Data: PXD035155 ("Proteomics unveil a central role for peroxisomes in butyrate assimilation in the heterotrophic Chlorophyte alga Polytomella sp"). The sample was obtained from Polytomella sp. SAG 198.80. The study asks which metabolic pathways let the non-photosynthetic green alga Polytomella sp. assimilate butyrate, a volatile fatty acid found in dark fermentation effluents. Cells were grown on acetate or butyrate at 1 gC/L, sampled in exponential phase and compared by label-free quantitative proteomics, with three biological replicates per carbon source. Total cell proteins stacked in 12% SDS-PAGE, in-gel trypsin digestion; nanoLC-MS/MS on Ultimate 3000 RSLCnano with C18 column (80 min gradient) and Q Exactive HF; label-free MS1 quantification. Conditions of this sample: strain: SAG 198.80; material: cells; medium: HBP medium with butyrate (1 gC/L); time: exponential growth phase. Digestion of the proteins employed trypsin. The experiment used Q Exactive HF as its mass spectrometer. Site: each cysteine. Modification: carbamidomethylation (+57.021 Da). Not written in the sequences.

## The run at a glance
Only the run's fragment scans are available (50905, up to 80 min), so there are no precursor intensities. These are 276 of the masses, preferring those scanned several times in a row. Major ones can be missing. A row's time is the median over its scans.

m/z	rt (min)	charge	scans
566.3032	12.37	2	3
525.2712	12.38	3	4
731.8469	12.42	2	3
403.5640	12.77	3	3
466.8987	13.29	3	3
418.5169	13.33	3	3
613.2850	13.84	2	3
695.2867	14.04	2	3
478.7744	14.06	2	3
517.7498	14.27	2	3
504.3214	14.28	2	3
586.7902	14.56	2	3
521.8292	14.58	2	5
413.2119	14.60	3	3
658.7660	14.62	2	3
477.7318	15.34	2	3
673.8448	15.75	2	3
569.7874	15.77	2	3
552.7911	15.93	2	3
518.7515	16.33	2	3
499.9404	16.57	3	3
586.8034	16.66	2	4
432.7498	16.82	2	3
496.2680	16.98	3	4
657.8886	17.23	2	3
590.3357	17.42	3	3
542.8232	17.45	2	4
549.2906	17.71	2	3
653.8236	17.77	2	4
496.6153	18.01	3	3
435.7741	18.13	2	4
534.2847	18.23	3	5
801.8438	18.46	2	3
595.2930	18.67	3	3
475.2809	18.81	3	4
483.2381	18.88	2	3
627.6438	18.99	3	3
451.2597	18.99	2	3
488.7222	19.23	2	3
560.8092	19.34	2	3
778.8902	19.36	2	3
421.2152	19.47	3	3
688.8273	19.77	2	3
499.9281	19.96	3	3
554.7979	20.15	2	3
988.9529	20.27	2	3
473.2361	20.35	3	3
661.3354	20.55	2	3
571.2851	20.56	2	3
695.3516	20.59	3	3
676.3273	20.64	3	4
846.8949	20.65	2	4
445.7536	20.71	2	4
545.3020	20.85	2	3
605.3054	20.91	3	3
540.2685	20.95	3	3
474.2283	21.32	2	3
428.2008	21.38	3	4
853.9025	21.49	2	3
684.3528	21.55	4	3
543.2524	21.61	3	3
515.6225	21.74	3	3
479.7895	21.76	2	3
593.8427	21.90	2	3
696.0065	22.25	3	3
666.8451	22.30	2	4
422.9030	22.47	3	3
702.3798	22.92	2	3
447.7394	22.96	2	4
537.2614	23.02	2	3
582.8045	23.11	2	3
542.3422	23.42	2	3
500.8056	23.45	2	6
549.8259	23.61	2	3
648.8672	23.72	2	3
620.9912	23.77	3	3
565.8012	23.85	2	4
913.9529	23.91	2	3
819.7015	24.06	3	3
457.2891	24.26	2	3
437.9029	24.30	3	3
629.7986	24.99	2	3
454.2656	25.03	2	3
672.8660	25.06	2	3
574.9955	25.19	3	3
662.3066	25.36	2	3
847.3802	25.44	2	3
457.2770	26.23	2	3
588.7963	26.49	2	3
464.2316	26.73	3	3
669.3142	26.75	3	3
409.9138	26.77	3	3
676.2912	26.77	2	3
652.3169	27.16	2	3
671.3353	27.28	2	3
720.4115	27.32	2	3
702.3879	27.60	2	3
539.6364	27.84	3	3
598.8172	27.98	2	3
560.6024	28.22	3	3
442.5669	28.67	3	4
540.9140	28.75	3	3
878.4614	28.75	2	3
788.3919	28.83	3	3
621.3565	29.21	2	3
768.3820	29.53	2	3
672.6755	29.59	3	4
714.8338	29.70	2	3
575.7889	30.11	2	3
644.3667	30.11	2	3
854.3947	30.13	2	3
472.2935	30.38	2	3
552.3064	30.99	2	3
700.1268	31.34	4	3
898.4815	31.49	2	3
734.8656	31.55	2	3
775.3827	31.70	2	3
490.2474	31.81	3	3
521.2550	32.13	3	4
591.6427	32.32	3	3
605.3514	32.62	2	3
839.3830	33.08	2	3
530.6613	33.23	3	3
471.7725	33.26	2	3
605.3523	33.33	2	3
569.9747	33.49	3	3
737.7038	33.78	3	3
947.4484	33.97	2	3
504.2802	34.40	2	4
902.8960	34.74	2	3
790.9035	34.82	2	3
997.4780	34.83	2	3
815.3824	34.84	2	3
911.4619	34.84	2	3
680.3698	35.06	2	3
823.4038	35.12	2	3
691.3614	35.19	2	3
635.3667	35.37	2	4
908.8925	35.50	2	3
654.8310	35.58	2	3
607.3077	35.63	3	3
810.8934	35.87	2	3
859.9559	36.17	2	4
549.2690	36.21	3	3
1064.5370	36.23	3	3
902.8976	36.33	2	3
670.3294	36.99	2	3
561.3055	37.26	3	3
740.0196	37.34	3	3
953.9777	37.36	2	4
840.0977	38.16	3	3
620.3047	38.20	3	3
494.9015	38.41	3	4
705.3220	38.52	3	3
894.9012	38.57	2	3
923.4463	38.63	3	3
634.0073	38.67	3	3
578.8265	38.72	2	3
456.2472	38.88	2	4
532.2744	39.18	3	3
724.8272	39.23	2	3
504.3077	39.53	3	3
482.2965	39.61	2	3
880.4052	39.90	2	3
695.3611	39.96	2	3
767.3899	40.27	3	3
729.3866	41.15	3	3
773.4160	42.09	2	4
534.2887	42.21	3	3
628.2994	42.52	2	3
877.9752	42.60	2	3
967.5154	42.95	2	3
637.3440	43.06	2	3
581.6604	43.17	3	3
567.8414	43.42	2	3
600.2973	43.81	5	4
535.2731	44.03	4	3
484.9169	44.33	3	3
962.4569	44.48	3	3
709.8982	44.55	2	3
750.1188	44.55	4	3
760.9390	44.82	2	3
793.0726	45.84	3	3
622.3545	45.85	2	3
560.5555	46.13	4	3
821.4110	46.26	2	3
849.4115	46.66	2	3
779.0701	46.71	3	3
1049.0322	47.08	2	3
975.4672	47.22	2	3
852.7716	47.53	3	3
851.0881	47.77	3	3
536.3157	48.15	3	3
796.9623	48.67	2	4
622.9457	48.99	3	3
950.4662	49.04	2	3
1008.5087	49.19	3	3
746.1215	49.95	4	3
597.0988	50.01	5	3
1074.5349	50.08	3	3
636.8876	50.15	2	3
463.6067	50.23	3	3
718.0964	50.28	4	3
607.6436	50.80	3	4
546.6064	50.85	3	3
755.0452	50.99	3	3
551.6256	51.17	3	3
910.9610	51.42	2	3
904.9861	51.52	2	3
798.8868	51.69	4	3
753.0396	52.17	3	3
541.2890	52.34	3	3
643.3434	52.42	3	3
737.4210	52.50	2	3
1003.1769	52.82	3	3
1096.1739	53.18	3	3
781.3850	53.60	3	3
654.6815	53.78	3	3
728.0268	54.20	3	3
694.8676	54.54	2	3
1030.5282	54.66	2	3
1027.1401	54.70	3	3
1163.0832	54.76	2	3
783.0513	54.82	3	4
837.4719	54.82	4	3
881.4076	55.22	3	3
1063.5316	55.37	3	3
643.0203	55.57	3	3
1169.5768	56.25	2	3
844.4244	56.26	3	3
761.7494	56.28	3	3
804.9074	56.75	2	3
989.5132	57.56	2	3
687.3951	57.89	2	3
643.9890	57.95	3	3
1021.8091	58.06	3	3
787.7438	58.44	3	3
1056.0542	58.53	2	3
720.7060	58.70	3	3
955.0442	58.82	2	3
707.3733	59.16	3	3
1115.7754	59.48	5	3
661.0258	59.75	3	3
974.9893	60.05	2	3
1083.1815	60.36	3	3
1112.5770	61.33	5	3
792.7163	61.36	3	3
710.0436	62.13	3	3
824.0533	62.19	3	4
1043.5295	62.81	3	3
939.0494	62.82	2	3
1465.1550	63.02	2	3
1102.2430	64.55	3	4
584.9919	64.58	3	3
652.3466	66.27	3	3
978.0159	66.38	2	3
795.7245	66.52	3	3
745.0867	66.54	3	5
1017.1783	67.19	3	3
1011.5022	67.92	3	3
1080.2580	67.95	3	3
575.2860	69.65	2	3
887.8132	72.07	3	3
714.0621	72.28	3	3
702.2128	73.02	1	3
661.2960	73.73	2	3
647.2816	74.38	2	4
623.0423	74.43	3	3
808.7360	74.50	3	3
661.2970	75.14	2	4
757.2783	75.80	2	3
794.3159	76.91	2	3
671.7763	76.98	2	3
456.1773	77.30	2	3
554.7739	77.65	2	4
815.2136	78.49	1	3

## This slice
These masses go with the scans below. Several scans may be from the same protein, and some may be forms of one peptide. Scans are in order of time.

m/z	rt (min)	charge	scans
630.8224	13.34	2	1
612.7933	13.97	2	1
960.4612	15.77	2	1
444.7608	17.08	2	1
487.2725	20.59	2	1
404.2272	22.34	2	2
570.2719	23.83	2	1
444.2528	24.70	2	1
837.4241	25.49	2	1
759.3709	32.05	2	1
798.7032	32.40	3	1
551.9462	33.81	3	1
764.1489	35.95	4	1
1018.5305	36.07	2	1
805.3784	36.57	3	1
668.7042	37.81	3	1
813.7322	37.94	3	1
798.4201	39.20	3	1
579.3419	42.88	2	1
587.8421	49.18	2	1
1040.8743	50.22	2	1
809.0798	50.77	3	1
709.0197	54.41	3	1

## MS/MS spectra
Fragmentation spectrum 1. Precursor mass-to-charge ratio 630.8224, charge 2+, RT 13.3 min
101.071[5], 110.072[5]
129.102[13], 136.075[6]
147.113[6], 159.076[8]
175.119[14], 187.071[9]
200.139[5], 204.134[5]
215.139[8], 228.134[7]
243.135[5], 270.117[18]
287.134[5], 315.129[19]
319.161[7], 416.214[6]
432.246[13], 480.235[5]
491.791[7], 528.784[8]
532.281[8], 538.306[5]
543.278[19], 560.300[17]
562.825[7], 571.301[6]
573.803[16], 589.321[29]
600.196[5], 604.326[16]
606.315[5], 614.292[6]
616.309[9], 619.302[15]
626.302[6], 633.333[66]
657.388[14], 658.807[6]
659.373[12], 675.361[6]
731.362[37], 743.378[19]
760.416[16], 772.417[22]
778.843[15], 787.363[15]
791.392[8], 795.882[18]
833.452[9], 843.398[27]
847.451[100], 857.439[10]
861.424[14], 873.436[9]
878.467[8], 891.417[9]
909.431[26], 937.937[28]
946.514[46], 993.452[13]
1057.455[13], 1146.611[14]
Fragment annotation:
ion	m/z
y1 +K	147.11
y2 +G	204.13
y3 +D	319.16
y4 +L	432.25
y5 +Q	560.30
y6 +V	659.37
y7 +T	760.42
y8 +S	847.45
y9 +V	946.51
b2 +GE	187.07
b3 +Q	315.13
y1-H2O	129.10
y5-NH3	543.28
y10-H2O^2+	528.78
a2	159.08
a3	287.13
QVST internal	416.21
Q immonium	101.07
Rank 1: GEQVSTVQLDGK - 99%

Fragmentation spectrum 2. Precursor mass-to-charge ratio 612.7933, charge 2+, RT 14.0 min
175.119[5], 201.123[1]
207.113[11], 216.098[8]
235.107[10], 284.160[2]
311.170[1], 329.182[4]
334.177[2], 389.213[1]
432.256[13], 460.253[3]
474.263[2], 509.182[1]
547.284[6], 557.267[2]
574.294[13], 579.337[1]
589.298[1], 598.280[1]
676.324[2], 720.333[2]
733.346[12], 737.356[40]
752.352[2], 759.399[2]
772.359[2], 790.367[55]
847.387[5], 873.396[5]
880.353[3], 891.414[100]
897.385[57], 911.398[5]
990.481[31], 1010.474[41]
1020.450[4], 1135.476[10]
Fragment annotation:
ion	m/z
y1 +R	175.12
y4 +GTV	432.26
y5 +D	547.28
y6 +E	676.32
y7 +G	733.35
y8 +G	790.37
y9 +T	891.41
y10 +V	990.48
b2 +SF	235.11
b3 +V	334.18
y8-H2O	772.36
y9-H2O	873.40
a2	207.11
VT internal	201.12
Rank 1: SFVTGGEDGTVR - 99%
Apparently also in the isolation window: TNLCYNAVDR (2+), giving b2 216.10, b3 329.18, y3 389.21, y4 460.25, y5 574.29, y6 737.36, y7 897.39, y8 1010.47

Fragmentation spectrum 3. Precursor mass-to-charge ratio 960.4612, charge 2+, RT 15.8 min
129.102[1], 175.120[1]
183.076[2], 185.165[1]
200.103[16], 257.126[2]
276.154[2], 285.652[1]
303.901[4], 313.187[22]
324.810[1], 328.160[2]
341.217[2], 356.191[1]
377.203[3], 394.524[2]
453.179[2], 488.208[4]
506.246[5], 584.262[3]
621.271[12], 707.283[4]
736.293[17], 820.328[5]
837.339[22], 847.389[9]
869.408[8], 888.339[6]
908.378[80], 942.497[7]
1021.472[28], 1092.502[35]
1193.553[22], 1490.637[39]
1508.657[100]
Fragment annotation:
ion	m/z
y2 +EK	276.15
y3 +T	377.20
y4 +E	506.25
y5 +D	621.27
y6 +D	736.29
y7 +T	837.34
y8 +A	908.38
y9 +I	1021.47
y10 +A	1092.50
y11 +T	1193.55
y15	1508.66
b2 +AQ	200.10
b3 +L	313.19
y1-H2O	129.10
y7-NH3	820.33
y15-H2O	1490.64
b2-NH3	183.08
VGGN internal	328.16
QLV internal	341.22
Rank 1: AQLVGGNSTAIATDDETEK - 99%

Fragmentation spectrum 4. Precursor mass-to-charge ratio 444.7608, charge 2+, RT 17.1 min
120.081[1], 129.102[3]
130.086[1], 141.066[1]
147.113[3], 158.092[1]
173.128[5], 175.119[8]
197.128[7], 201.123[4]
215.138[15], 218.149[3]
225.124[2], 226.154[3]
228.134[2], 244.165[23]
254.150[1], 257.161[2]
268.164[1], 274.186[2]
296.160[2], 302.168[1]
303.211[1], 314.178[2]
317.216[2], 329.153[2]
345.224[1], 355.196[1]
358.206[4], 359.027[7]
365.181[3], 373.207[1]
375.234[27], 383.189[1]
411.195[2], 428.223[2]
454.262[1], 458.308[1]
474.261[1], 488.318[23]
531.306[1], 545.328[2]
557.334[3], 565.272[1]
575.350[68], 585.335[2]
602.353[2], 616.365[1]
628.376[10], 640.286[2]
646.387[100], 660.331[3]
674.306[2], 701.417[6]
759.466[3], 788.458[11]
Fragment annotation:
ion	m/z
y1 +R	175.12
y2 +V	274.19
y3 +T	375.23
y4 +I	488.32
y5 +S	575.35
y6 +A	646.39
y7 +L	759.47
y1-NH3	158.09
y2-NH3	257.16
y3-NH3	358.21
y5-H2O	557.33
y6-H2O	628.38
b2-H2O	225.12
b3-H2O	296.16
b4-H2O	383.19
a2	215.14
SI-CO internal	173.13
SI internal	201.12
SIT internal	302.17
ASIT internal	373.21
Rank 1: ELASITVR - 99%

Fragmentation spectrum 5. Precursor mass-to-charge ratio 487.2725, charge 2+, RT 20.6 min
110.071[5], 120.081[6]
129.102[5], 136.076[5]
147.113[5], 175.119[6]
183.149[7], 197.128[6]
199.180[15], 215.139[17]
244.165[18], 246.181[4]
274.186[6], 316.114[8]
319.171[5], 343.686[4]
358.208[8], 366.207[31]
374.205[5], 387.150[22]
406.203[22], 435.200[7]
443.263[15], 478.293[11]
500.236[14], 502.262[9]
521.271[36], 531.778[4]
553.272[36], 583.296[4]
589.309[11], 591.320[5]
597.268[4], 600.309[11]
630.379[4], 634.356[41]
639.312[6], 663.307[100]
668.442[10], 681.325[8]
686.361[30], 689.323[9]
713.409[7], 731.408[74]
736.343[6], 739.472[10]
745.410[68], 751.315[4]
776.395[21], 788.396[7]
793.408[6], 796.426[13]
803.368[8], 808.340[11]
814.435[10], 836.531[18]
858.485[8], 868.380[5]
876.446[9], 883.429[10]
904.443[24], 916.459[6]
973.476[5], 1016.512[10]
Fragment annotation:
ion	m/z
y1 +K	147.11
y2 +P	244.17
y3 +N	358.21
y4 +Y	521.27
y5 +L	634.36
y6 +P	731.41
y6^2+	366.21
y1-H2O	129.10
a2	215.14
PLY internal	374.21
Y immonium	136.08
Rank 1: ELPLYNPK - 99%
Apparently also in the isolation window: YRDIDLQFSGSR (3+), giving y1 175.12, y3 319.17, y4 406.20, b3 435.20, y5 553.27, b5 663.31, b6 776.40

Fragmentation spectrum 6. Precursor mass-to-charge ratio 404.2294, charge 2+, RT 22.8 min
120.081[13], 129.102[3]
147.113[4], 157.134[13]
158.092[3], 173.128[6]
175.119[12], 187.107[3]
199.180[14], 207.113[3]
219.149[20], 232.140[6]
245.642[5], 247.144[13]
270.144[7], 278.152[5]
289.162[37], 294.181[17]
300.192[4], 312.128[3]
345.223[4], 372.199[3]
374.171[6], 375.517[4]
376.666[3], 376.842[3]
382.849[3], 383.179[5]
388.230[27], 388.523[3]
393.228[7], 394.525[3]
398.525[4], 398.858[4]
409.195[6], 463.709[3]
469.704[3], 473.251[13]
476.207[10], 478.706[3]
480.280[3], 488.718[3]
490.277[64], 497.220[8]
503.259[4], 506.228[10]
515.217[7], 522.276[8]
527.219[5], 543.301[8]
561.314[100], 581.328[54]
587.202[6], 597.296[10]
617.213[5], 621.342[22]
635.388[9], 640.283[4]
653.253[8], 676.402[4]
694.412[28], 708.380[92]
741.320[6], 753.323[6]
Fragment annotation:
ion	m/z
y1 +R	175.12
y3 +AF	393.23
y4 +P	490.28
y4^2+	245.64
y5 +A	561.31
y6 +F	708.38
b2 +VF	247.14
y1-NH3	158.09
y4-NH3	473.25
a2	219.15
F immonium	120.08
Rank 1: VFAPAFR - 99%

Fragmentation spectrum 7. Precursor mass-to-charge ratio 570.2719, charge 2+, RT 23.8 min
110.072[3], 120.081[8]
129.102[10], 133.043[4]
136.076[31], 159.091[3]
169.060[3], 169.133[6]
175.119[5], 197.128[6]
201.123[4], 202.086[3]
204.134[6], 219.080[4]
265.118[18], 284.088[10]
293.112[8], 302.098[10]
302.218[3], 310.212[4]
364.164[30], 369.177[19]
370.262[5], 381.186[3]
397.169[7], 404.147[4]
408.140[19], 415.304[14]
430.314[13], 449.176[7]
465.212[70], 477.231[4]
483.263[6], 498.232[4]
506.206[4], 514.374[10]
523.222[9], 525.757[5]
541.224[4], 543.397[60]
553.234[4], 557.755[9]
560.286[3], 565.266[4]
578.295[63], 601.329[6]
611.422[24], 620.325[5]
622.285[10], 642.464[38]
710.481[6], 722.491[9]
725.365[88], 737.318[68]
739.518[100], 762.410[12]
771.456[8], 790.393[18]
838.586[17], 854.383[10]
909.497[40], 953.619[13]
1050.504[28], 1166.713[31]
Fragment annotation:
ion	m/z
y2 +GK	204.13
y3 +C	364.16
y4 +T	465.21
y5 +I	578.30
y6 +F	725.37
b3 +EGD	302.10
y1-H2O	129.10
y5-H2O	560.29
b2-H2O	169.06
b3-H2O	284.09
b4-H2O	397.17
F immonium	120.08
C(cam) immonium	133.04
Rank 1: EGDLFITCGK - 99%

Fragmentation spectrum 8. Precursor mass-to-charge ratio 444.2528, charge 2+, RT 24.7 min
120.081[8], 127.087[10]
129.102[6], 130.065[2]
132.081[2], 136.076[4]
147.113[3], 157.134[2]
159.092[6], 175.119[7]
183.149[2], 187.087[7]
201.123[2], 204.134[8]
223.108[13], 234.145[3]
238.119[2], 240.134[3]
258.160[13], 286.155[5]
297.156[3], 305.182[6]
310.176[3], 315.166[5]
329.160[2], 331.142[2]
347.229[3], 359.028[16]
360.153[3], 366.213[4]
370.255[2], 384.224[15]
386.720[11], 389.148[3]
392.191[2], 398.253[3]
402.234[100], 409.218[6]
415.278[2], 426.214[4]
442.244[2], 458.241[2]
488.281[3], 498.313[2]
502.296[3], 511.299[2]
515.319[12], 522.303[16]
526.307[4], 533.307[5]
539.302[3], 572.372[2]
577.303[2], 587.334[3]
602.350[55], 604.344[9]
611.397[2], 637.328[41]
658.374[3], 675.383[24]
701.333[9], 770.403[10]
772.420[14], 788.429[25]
Fragment annotation:
ion	m/z
y1 +K	147.11
y2 +G	204.13
y3 +T	305.18
y4 +P	402.23
y5 +L	515.32
y5^2+	258.16
y6 +S	602.35
y7 +W	788.43
b2 +VW	286.16
y1-H2O	129.10
y4-H2O	384.22
SL internal	201.12
W immonium	159.09
Rank 1: VWSLPTGK - 99%

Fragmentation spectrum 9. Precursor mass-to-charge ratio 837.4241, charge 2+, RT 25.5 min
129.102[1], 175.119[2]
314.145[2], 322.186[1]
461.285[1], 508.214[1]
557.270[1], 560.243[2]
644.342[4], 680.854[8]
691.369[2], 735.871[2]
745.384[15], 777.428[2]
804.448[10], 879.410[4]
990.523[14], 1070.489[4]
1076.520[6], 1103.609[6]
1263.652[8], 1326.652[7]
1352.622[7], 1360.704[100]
Fragment annotation:
ion	m/z
y1 +R	175.12
y4 +TGK	461.29
y6 +TE	691.37
y7 +L	804.45
y8 +W	990.52
y9 +L	1103.61
y10 +C	1263.65
y11 +P	1360.70
y11^2+	680.85
b3 +NAQ	314.15
y12-H2O^2+	735.87
Rank 1: NAQPCLWLTETGKR - 99%

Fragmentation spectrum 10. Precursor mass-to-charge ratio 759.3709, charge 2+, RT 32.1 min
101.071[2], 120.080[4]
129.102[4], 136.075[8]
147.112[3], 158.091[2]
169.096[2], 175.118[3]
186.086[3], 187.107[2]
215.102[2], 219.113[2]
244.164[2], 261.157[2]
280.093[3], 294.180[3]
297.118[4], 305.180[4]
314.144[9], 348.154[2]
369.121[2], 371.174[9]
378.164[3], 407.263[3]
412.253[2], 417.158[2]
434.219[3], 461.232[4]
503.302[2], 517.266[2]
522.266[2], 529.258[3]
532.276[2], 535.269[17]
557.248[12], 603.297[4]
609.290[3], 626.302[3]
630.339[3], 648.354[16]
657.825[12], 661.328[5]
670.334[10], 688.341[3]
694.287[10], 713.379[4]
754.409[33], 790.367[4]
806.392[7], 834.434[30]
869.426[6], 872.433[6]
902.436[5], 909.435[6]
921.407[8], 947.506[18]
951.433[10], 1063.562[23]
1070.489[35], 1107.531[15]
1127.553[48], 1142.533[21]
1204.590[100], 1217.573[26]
Against scan 9, this peptide measures about 156.11 Da lighter. Recurring here: scan 9's b3. Shifted by that mass: that scan's y4 to 305.18 (y3 here), y6 to 535.27 (y5 here), y7 to 648.35 (y6 here), y8 to 834.43 (y7 here), y9 to 947.51 (y8 here).
Fragment annotation:
ion	m/z
y1 +K	147.11
y3 +TG	305.18
y4 +E	434.22
y5 +T	535.27
y6 +L	648.35
y7 +W	834.43
y8 +L	947.51
y9 +C	1107.53
y10 +P	1204.59
b2 +NA	186.09
b3 +Q	314.14
y1-H2O	129.10
y2-NH3	187.11
y5-H2O	517.27
y6-H2O	630.34
y11-H2O^2+	657.83
b3-NH3	297.12
a2	158.09
PCL internal	371.17
PCLW internal	557.25
PCLWL internal	670.33
Q immonium	101.07
Rank 1: NAQPCLWLTETGK - 99%

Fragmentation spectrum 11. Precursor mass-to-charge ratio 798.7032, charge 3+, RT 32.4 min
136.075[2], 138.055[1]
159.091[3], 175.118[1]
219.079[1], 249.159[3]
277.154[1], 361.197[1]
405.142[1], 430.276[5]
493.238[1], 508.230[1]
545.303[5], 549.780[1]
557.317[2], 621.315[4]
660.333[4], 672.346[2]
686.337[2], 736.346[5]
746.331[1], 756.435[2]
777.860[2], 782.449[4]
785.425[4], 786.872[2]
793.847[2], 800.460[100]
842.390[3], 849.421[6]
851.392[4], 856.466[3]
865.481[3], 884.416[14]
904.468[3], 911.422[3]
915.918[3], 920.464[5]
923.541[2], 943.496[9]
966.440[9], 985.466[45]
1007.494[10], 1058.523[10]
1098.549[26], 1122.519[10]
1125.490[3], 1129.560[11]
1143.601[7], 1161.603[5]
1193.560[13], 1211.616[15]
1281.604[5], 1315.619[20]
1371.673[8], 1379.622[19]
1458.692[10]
Fragment annotation:
ion	m/z
y1 +R	175.12
y4 +GVV	430.28
y5 +D	545.30
y6 +D	660.33
y8 +SH	884.42
y9 +T	985.47
y9^2+	493.24
y10 +I	1098.55
y10^2+	549.78
y12 +CL	1371.67
y12^2+	686.34
y13 +S	1458.69
y14^2+ +N	786.87
y15^2+ +E	851.39
y16^2+ +E	915.92
y17^2+ +T	966.44
b2 +IY	277.15
y14-H2O^2+	777.86
y15-H2O^2+	842.39
a2	249.16
Y immonium	136.08
W immonium	159.09
Rank 1: IYWTEENSCLITSHDDGVVR - 99%

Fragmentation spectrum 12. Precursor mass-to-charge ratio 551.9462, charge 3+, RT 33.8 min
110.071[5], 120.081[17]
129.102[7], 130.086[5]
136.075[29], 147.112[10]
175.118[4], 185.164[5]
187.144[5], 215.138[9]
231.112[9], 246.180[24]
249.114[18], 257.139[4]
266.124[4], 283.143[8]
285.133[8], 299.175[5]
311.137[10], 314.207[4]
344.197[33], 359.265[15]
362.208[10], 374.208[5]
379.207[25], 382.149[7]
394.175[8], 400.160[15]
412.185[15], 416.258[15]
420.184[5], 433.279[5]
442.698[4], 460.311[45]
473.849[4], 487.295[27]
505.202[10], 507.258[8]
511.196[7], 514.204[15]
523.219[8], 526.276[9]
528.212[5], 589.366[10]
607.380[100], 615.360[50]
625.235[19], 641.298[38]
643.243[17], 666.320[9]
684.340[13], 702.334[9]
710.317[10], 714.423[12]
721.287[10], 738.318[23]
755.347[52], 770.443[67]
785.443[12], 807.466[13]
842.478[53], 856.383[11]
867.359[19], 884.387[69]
Fragment annotation:
ion	m/z
y1 +K	147.11
y2 +V	246.18
y3 +L	359.27
y4 +T	460.31
y5 +F	607.38
y6 +Y	770.44
b3 +LQH	379.21
b4 +F	526.28
b5 +D	641.30
b6 +N	755.35
b7 +E	884.39
b7^2+	442.70
y1-H2O	129.10
y1-NH3	130.09
y5-H2O	589.37
b6-NH3	738.32
b7-NH3	867.36
TL-CO internal	187.14
TL internal	215.14
HF-CO internal	257.14
QH internal	266.12
YF-CO internal	283.14
HF internal	285.13
YF internal	311.14
TLV internal	314.21
FTL-H2O internal	344.20
FTL internal	362.21
YFT-H2O internal	394.18
HFD internal	400.16
YFT internal	412.19
HFDN internal	514.20
H immonium	110.07
F immonium	120.08
Y immonium	136.08
Rank 1: LQHFDNEYFTLVK - 99%

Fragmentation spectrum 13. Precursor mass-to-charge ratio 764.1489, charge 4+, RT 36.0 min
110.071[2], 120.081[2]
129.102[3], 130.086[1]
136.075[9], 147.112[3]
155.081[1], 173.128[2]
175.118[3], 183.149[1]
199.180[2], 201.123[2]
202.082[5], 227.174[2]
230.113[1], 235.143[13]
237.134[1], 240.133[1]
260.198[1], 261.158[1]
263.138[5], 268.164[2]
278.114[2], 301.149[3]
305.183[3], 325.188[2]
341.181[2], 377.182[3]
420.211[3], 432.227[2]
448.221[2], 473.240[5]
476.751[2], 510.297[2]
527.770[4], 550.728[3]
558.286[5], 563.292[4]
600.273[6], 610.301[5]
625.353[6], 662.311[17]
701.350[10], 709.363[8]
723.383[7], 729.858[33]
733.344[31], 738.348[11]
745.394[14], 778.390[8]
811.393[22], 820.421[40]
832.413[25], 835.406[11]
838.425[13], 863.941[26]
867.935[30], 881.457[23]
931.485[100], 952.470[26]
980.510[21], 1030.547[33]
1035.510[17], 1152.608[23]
Fragment annotation:
ion	m/z
y1 +K	147.11
y3 +AS	305.18
y4 +D	420.21
y7 +GGQ	662.31
y8 +A	733.34
y9 +V	832.41
y10 +V	931.49
y11 +V	1030.55
y16^2+	820.42
y17^2+ +S	863.94
b2 +VY	263.14
b3 +N	377.18
b4 +A	448.22
y1-H2O	129.10
y1-NH3	130.09
b10-H2O^2+	527.77
b11-H2O^2+	563.29
b22-NH3^2+	1152.61
a2	235.14
LS-CO internal	173.13
LS internal	201.12
SAA internal	230.11
HV internal	237.13
IF internal	261.16
YN internal	278.11
PVQ internal	325.19
PIFD internal	473.24
PIFDH internal	610.30
PIFDHV internal	709.36
H immonium	110.07
F immonium	120.08
Y immonium	136.08
Rank 1: VYNAGRPVQSAALSPIFDHVVVAGGQDASK - 90%

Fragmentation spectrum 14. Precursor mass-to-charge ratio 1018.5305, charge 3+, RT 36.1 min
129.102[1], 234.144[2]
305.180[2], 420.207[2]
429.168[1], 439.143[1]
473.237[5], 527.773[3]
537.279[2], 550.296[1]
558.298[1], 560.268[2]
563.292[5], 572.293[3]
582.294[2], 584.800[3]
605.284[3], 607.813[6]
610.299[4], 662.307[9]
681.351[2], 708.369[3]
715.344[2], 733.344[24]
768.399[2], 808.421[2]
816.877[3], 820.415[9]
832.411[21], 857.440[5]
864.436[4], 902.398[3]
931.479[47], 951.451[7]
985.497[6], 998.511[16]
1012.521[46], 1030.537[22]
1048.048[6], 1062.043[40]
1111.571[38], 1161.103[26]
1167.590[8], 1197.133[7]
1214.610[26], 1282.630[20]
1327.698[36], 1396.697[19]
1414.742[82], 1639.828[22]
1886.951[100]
The same neutral mass as scan 13, in a different charge state and at about the same time. Recurring here: scan 13's y3, y4, y7, y8, y9, y10, y11 and y16^2+.
Fragment annotation:
ion	m/z
y2 +SK	234.14
y3 +A	305.18
y4 +D	420.21
y6 +GQ	605.28
y7 +G	662.31
y8 +A	733.34
y9 +V	832.41
y10 +V	931.48
y11 +V	1030.54
y12 +H	1167.59
y13 +D	1282.63
y14^2+ +F	715.34
y16 +PI	1639.83
y16^2+	820.42
y24^2+	1197.13
b8	857.44
b9 +Q	985.50
b11^2+ +SA	572.29
b12 +A	1214.61
b12^2+	607.81
b13 +L	1327.70
b14 +S	1414.74
b18	1886.95
b19^2+ +H	1012.52
b20^2+ +V	1062.04
b21^2+ +V	1111.57
b22^2+ +V	1161.10
y1-H2O	129.10
b10-H2O^2+	527.77
b11-H2O^2+	563.29
b14-H2O	1396.70
PIFD internal	473.24
Rank 1: VYNAGRPVQSAALSPIFDHVVVAGGQDASK - 99%

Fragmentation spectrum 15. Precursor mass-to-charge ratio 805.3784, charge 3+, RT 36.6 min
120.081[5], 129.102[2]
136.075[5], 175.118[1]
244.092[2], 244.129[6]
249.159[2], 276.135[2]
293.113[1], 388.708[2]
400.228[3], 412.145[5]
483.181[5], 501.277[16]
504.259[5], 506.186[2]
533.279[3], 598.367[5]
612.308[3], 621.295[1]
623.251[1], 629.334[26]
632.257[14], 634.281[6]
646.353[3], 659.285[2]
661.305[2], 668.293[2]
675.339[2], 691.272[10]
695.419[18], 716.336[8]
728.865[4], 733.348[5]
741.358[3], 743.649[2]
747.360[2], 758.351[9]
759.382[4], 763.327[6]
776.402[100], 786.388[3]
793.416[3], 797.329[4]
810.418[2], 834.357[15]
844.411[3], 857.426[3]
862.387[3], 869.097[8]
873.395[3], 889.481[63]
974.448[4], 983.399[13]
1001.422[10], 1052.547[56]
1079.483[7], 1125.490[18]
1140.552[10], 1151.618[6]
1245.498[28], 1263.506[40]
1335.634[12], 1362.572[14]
Fragment annotation:
ion	m/z
y2 +PQ	244.13
y3 +R	400.23
y4 +T	501.28
y5 +Q	629.33
y6 +F	776.40
y6^2+	388.71
y7 +I	889.48
y8 +Y	1052.55
y9 +V	1151.62
b3 +EGG	244.09
b11	1001.42
b13 +FD	1263.51
b13^2+	632.26
b14 +V	1362.57
b15^2+ +Y	763.33
y5-NH3	612.31
y6-NH3	759.38
b5-H2O	412.15
b6-H2O	483.18
b11-H2O	983.40
b13-H2O	1245.50
b13-H2O^2+	623.25
FQ internal	276.14
FQTR internal	533.28
F immonium	120.08
Y immonium	136.08
Rank 1: EGGGEAEKGGEFDVYIFQTRPQ - 90%

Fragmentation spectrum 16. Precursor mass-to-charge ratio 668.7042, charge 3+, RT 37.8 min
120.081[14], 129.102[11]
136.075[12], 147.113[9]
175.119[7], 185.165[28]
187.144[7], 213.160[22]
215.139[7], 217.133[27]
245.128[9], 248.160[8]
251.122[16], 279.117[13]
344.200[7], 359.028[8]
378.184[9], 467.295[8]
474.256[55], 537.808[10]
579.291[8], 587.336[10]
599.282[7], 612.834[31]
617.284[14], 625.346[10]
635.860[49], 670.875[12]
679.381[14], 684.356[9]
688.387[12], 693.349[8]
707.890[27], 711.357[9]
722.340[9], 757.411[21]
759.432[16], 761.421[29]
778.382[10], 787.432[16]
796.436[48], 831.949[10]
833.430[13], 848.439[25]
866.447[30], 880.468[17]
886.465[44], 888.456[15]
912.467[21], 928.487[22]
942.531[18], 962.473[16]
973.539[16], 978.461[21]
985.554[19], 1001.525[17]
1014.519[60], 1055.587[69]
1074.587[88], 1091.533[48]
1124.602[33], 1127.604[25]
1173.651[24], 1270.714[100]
Fragment annotation:
ion	m/z
y1 +K	147.11
y8	973.54
y9 +T	1074.59
y9^2+	537.81
y10 +V	1173.65
y10^2+	587.34
y11 +P	1270.71
y11^2+	635.86
y12^2+ +S	679.38
y13^2+ +G	707.89
y14^2+ +V	757.41
b2 +IV	213.16
b3 +M	344.20
y1-H2O	129.10
y12-NH3^2+	670.88
a2	185.17
VMF internal	378.18
PVTEEK internal	684.36
F immonium	120.08
Rank 1: IVMFVGSPVTEEKEVLVK - 99%

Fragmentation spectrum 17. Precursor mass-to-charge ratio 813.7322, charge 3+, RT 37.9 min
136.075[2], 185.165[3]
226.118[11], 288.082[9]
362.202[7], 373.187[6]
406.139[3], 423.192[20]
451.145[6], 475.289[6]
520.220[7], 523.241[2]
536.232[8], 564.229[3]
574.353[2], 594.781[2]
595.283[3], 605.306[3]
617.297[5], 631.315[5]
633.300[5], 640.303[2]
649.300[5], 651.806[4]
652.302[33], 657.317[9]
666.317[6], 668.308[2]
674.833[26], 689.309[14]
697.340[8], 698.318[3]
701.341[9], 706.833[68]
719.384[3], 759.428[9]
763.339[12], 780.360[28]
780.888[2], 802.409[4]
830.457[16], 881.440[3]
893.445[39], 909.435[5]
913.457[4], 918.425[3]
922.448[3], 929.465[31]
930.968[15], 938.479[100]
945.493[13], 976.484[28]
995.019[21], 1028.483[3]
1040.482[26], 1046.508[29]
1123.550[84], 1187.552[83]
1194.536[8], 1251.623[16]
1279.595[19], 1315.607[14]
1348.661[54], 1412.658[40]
Fragment annotation:
ion	m/z
y4	362.20
y5 +I	475.29
y6 +V	574.35
y8 +AN	759.43
y10 +DA	945.49
y18^2+	938.48
y19^2+ +L	995.02
b3 +N(+0.98)GD	288.08
b4 +Y	451.15
b5 +L	564.23
b8 +PTR	918.43
b10 +FE	1194.54
b11^2+ +A	633.30
y17-NH3^2+	881.44
y18-H2O^2+	929.47
a5	536.23
PTRFE internal	631.32
Y immonium	136.08
Rank 1: N(+0.98)GDYLPTRFEAQTDAANVISGAK - 95%

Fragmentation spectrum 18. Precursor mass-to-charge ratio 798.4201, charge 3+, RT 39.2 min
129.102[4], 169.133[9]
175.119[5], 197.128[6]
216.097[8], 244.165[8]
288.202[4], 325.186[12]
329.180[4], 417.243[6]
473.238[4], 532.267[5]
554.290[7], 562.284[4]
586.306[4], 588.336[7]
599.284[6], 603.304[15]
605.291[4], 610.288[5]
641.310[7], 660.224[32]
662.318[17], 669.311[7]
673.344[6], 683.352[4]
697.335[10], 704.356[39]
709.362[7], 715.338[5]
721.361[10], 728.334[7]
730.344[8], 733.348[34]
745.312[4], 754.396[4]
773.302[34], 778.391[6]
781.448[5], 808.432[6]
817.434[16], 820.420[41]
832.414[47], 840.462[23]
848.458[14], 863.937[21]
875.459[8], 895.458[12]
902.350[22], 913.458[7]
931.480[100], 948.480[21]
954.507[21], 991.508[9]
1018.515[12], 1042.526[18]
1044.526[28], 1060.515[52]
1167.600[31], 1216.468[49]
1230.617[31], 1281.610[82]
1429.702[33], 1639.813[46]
Against scan 13, the neutral mass is about 660.33 Da lighter. The peaks in common include scan 13's y7, y8, y9, y10, y16^2+ and y17^2+.
Fragment annotation:
ion	m/z
y6	605.29
y7 +G	662.32
y8 +A	733.35
y9 +V	832.41
y10 +V	931.48
y12 +HV	1167.60
y14 +FD	1429.70
y16 +PI	1639.81
y16^2+	820.42
y17^2+ +S	863.94
y20^2+ +AAL	991.51
b2 +PV	197.13
b3 +Q	325.19
b6 +SAA	554.29
b8 +LS	754.40
y1-H2O	129.10
y8-H2O	715.34
y10-H2O	913.46
b13-H2O^2+	673.34
a2	169.13
PIFD internal	473.24
PIFDHV internal	709.36
Rank 1: PVQSAALSPIFDHVVVAGGQDASK - 98%

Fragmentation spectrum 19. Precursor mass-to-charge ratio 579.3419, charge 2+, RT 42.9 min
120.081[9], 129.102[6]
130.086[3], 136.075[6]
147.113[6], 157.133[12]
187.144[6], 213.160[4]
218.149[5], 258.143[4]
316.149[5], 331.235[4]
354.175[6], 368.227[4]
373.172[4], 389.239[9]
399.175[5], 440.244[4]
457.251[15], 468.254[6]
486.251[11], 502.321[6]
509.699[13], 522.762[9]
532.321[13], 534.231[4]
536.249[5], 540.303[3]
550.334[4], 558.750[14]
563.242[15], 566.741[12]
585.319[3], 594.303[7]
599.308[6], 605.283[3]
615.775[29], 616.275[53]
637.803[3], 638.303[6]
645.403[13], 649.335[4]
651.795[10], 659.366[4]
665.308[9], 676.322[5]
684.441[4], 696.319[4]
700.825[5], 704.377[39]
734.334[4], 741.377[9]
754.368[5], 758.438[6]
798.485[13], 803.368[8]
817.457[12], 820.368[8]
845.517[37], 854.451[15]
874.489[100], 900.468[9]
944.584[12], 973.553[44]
Fragment annotation:
ion	m/z
y1 +K	147.11
y3 +LE	389.24
y4 +L	502.32
y6 +SD	704.38
y7 +I	817.46
y8 +G	874.49
y9 +V	973.55
y1-H2O	129.10
y1-NH3	130.09
y2-H2O	258.14
a2	157.13
ISD internal	316.15
GISD internal	373.17
Rank 1: ALVGISDLLEK - 99%

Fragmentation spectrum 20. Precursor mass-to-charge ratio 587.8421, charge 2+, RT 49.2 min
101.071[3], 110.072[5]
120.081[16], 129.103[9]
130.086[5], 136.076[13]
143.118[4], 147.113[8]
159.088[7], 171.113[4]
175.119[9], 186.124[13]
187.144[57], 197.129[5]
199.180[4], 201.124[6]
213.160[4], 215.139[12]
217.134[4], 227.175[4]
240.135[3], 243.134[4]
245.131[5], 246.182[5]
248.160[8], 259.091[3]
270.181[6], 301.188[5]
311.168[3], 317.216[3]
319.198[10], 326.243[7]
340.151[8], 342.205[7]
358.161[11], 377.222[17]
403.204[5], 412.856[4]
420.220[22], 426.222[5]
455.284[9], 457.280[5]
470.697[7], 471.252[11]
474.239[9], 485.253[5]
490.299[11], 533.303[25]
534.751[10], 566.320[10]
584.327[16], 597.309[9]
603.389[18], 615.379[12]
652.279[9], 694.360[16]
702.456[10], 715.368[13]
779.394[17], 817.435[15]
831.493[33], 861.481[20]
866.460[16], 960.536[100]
Fragment annotation:
ion	m/z
y1 +K	147.11
y2 +V	246.18
y3 +M	377.22
y4 +L	490.30
y5 +L	603.39
y6 +V	702.46
y7 +E	831.49
y8 +E	960.54
b2 +TL	215.14
y1-H2O	129.10
y1-NH3	130.09
b2-H2O	197.13
a2	187.14
VLL internal	326.24
EEV-H2O internal	340.15
EVL internal	342.21
EEV internal	358.16
EVLL internal	455.28
Rank 1: TLEEVLLMVK - 99%

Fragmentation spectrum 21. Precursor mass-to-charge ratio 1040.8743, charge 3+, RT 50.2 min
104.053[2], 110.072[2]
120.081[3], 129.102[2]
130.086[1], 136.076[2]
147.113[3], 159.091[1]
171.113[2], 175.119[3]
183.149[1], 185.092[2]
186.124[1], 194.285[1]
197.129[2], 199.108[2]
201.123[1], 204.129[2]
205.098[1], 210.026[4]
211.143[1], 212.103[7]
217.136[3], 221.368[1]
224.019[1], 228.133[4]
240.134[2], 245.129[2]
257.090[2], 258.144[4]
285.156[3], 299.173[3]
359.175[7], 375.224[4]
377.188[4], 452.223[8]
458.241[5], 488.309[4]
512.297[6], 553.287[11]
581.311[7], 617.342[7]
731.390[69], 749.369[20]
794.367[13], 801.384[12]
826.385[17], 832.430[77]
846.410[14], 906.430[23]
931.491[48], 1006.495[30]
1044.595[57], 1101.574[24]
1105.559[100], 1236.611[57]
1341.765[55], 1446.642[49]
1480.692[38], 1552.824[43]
Fragment annotation:
ion	m/z
y1 +K	147.11
y7	731.39
y8 +T	832.43
y9 +V	931.49
y10 +L	1044.60
y13 +PSI	1341.77
b4	452.22
b7 +PEA	749.37
b10 +TVG	1006.50
b11 +V	1105.56
b11^2+	553.29
b12 +M	1236.61
y1-H2O	129.10
y1-NH3	130.09
y2-H2O	186.12
y5-H2O^2+	258.14
LG internal	171.11
SP internal	185.09
TP internal	199.11
TV internal	201.12
PN internal	212.10
M immonium	104.05
H immonium	110.07
Rank 1: TNVHPEATVGVMLMSPNPSILVTPTTDLGK as its M+1 isotope - 85%

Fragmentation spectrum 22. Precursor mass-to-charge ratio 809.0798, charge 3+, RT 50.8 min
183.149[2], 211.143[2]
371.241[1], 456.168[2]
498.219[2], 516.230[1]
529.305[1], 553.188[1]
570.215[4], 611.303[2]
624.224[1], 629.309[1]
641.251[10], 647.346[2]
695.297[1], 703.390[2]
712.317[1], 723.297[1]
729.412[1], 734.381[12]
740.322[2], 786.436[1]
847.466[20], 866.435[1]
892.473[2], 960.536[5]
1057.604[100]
Fragment annotation:
ion	m/z
y3 +VPR	371.24
y5 +FE	647.35
y6 +S	734.38
y7 +I	847.47
y9 +PI	1057.60
y9^2+	529.31
b5	516.23
b6 +L	629.31
b5-H2O	498.22
b6-H2O	611.30
LP-CO internal	183.15
LP internal	211.14
PEGGD internal	456.17
PEGGDN internal	570.22
Rank 1: LTEDGLPEGGDNAVPIISFEVPR - 90%

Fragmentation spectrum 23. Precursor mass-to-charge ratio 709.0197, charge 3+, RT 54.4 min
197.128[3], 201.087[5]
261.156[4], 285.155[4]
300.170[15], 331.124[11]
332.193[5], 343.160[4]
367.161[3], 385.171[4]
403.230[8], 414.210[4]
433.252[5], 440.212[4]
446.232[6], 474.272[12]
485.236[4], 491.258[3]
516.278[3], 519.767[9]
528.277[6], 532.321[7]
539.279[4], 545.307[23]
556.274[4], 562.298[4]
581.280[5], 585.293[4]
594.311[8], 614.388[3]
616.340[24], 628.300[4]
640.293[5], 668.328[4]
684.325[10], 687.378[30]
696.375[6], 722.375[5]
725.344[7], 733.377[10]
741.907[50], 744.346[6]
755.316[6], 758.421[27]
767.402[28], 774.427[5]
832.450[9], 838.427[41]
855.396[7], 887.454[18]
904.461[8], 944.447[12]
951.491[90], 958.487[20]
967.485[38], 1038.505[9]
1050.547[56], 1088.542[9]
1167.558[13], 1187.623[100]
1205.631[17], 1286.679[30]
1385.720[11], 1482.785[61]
Fragment annotation:
ion	m/z
y2 +NK	261.16
y3 +A	332.19
y4 +A	403.23
y5 +A	474.27
y6 +A	545.31
y7 +A	616.34
y8 +A	687.38
y9 +A	758.42
y10 +E	887.45
y11 +A	958.49
b2 +LW	300.17
b4 +ID	528.28
b6 +PA	696.38
b7 +A	767.40
b9 +AE	967.49
b10 +A	1038.51
b11 +E	1167.56
y20-H2O^2+	904.46
AAAA internal	285.16
AAAE internal	343.16
PAAAE internal	440.21
Rank 1: LWIDPAAAEAEAEAAAAAAANK - 99%
Apparently also in the isolation window: TNDVTLPVVHVIEFAAGTSR (3+), giving b3 331.12, y5 491.26, y9 951.49, y11 1187.62, y12 1286.68

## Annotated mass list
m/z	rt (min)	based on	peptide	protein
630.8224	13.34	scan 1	GEQVSTVQLDGK	Large ribosomal subunit protein uL4m (A0A7S0UN74)
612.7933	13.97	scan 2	SFVTGGEDGTVR	Eukaryotic translation initiation factor 3 subunit I (A0A7S0V0Y0)
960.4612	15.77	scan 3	AQLVGGNSTAIATDDETEK	DnaJ homolog subfamily C member 2 (A0A7S0USX6)
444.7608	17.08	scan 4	ELASITVR	Eukaryotic translation initiation factor 3 subunit I (A0A7S0V0Y0)
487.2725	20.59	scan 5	ELPLYNPK	Large ribosomal subunit protein uL4m (A0A7S0UN74)
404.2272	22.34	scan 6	VFAPAFR	DnaJ homolog subfamily C member 2 (A0A7S0USX6)
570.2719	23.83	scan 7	EGDLFITCGK	Eukaryotic translation initiation factor 3 subunit I (A0A7S0V0Y0)
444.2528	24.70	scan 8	VWSLPTGK	Eukaryotic translation initiation factor 3 subunit I (A0A7S0V0Y0)
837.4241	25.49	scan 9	NAQPCLWLTETGKR	Eukaryotic translation initiation factor 3 subunit I (A0A7S0V0Y0)
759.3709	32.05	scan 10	NAQPCLWLTETGK	Eukaryotic translation initiation factor 3 subunit I (A0A7S0V0Y0)
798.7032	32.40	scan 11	IYWTEENSCLITSHDDGVVR	Eukaryotic translation initiation factor 3 subunit I (A0A7S0V0Y0)
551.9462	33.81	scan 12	LQHFDNEYFTLVK	Eukaryotic translation initiation factor 3 subunit I (A0A7S0V0Y0)
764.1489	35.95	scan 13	VYNAGRPVQSAALSPIFDHVVVAGGQDASK	Eukaryotic translation initiation factor 3 subunit I (A0A7S0V0Y0)
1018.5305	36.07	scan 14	VYNAGRPVQSAALSPIFDHVVVAGGQDASK	Eukaryotic translation initiation factor 3 subunit I (A0A7S0V0Y0)
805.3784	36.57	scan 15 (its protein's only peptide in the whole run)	EGGGEAEKGGEFDVYIFQTRPQ	Uncharacterized protein (A0A7S0UMM9) (rests on one peptide)
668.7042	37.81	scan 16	IVMFVGSPVTEEKEVLVK	26S proteasome non-ATPase regulatory subunit 4 homolog (A0A7S0UUQ9)
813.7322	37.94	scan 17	N(+0.98)GDYLPTRFEAQTDAANVISGAK	26S proteasome non-ATPase regulatory subunit 4 homolog (A0A7S0UUQ9)
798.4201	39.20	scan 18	PVQSAALSPIFDHVVVAGGQDASK	Eukaryotic translation initiation factor 3 subunit I (A0A7S0V0Y0)
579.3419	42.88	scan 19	ALVGISDLLEK	DnaJ homolog subfamily C member 2 (A0A7S0USX6)
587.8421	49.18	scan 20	TLEEVLLMVK	DnaJ homolog subfamily C member 2 (A0A7S0USX6)
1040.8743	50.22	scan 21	TNVHPEATVGVMLMSPNPSILVTPTTDLGK as its M+1 isotope	26S proteasome non-ATPase regulatory subunit 4 homolog (A0A7S0UUQ9)
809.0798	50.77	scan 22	LTEDGLPEGGDNAVPIISFEVPR	Eukaryotic translation initiation factor 3 subunit I (A0A7S0V0Y0)
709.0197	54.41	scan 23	LWIDPAAAEAEAEAAAAAAANK	DnaJ homolog subfamily C member 2 (A0A7S0USX6)

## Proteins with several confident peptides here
- Scans 1 and 5: 2 peptides of Large ribosomal subunit protein uL4m (PPAR00522_LOCUS1168, A0A7S0UN74, Polytomella parva). These scans cover residues 95-114 of its 338 residues.
- Scans 2, 4, 7, 8, 9, 10, 11, 12, 13, 14, 18 and 22: 11 peptides of Eukaryotic translation initiation factor 3 subunit I (PPAR00522_LOCUS12993, A0A7S0V0Y0, Polytomella parva). These scans cover residues 21-44, 78-93, 127-149, 160-179, 233-262 and 307-331 of its 333 residues.
- Scans 3, 6, 19, 20 and 23: 5 peptides of DnaJ homolog subfamily C member 2 (PPAR00522_LOCUS4686, A0A7S0USX6, Polytomella parva). These scans cover residues 57-78, 153-163, 211-217, 384-402 and 514-523 of its 717 residues.
- Scans 16, 17 and 21: 3 peptides of 26S proteasome non-ATPase regulatory subunit 4 homolog (PPAR00522_LOCUS6014, A0A7S0UUQ9, Polytomella parva). These scans cover residues 16-68 and 107-124 of its 441 residues.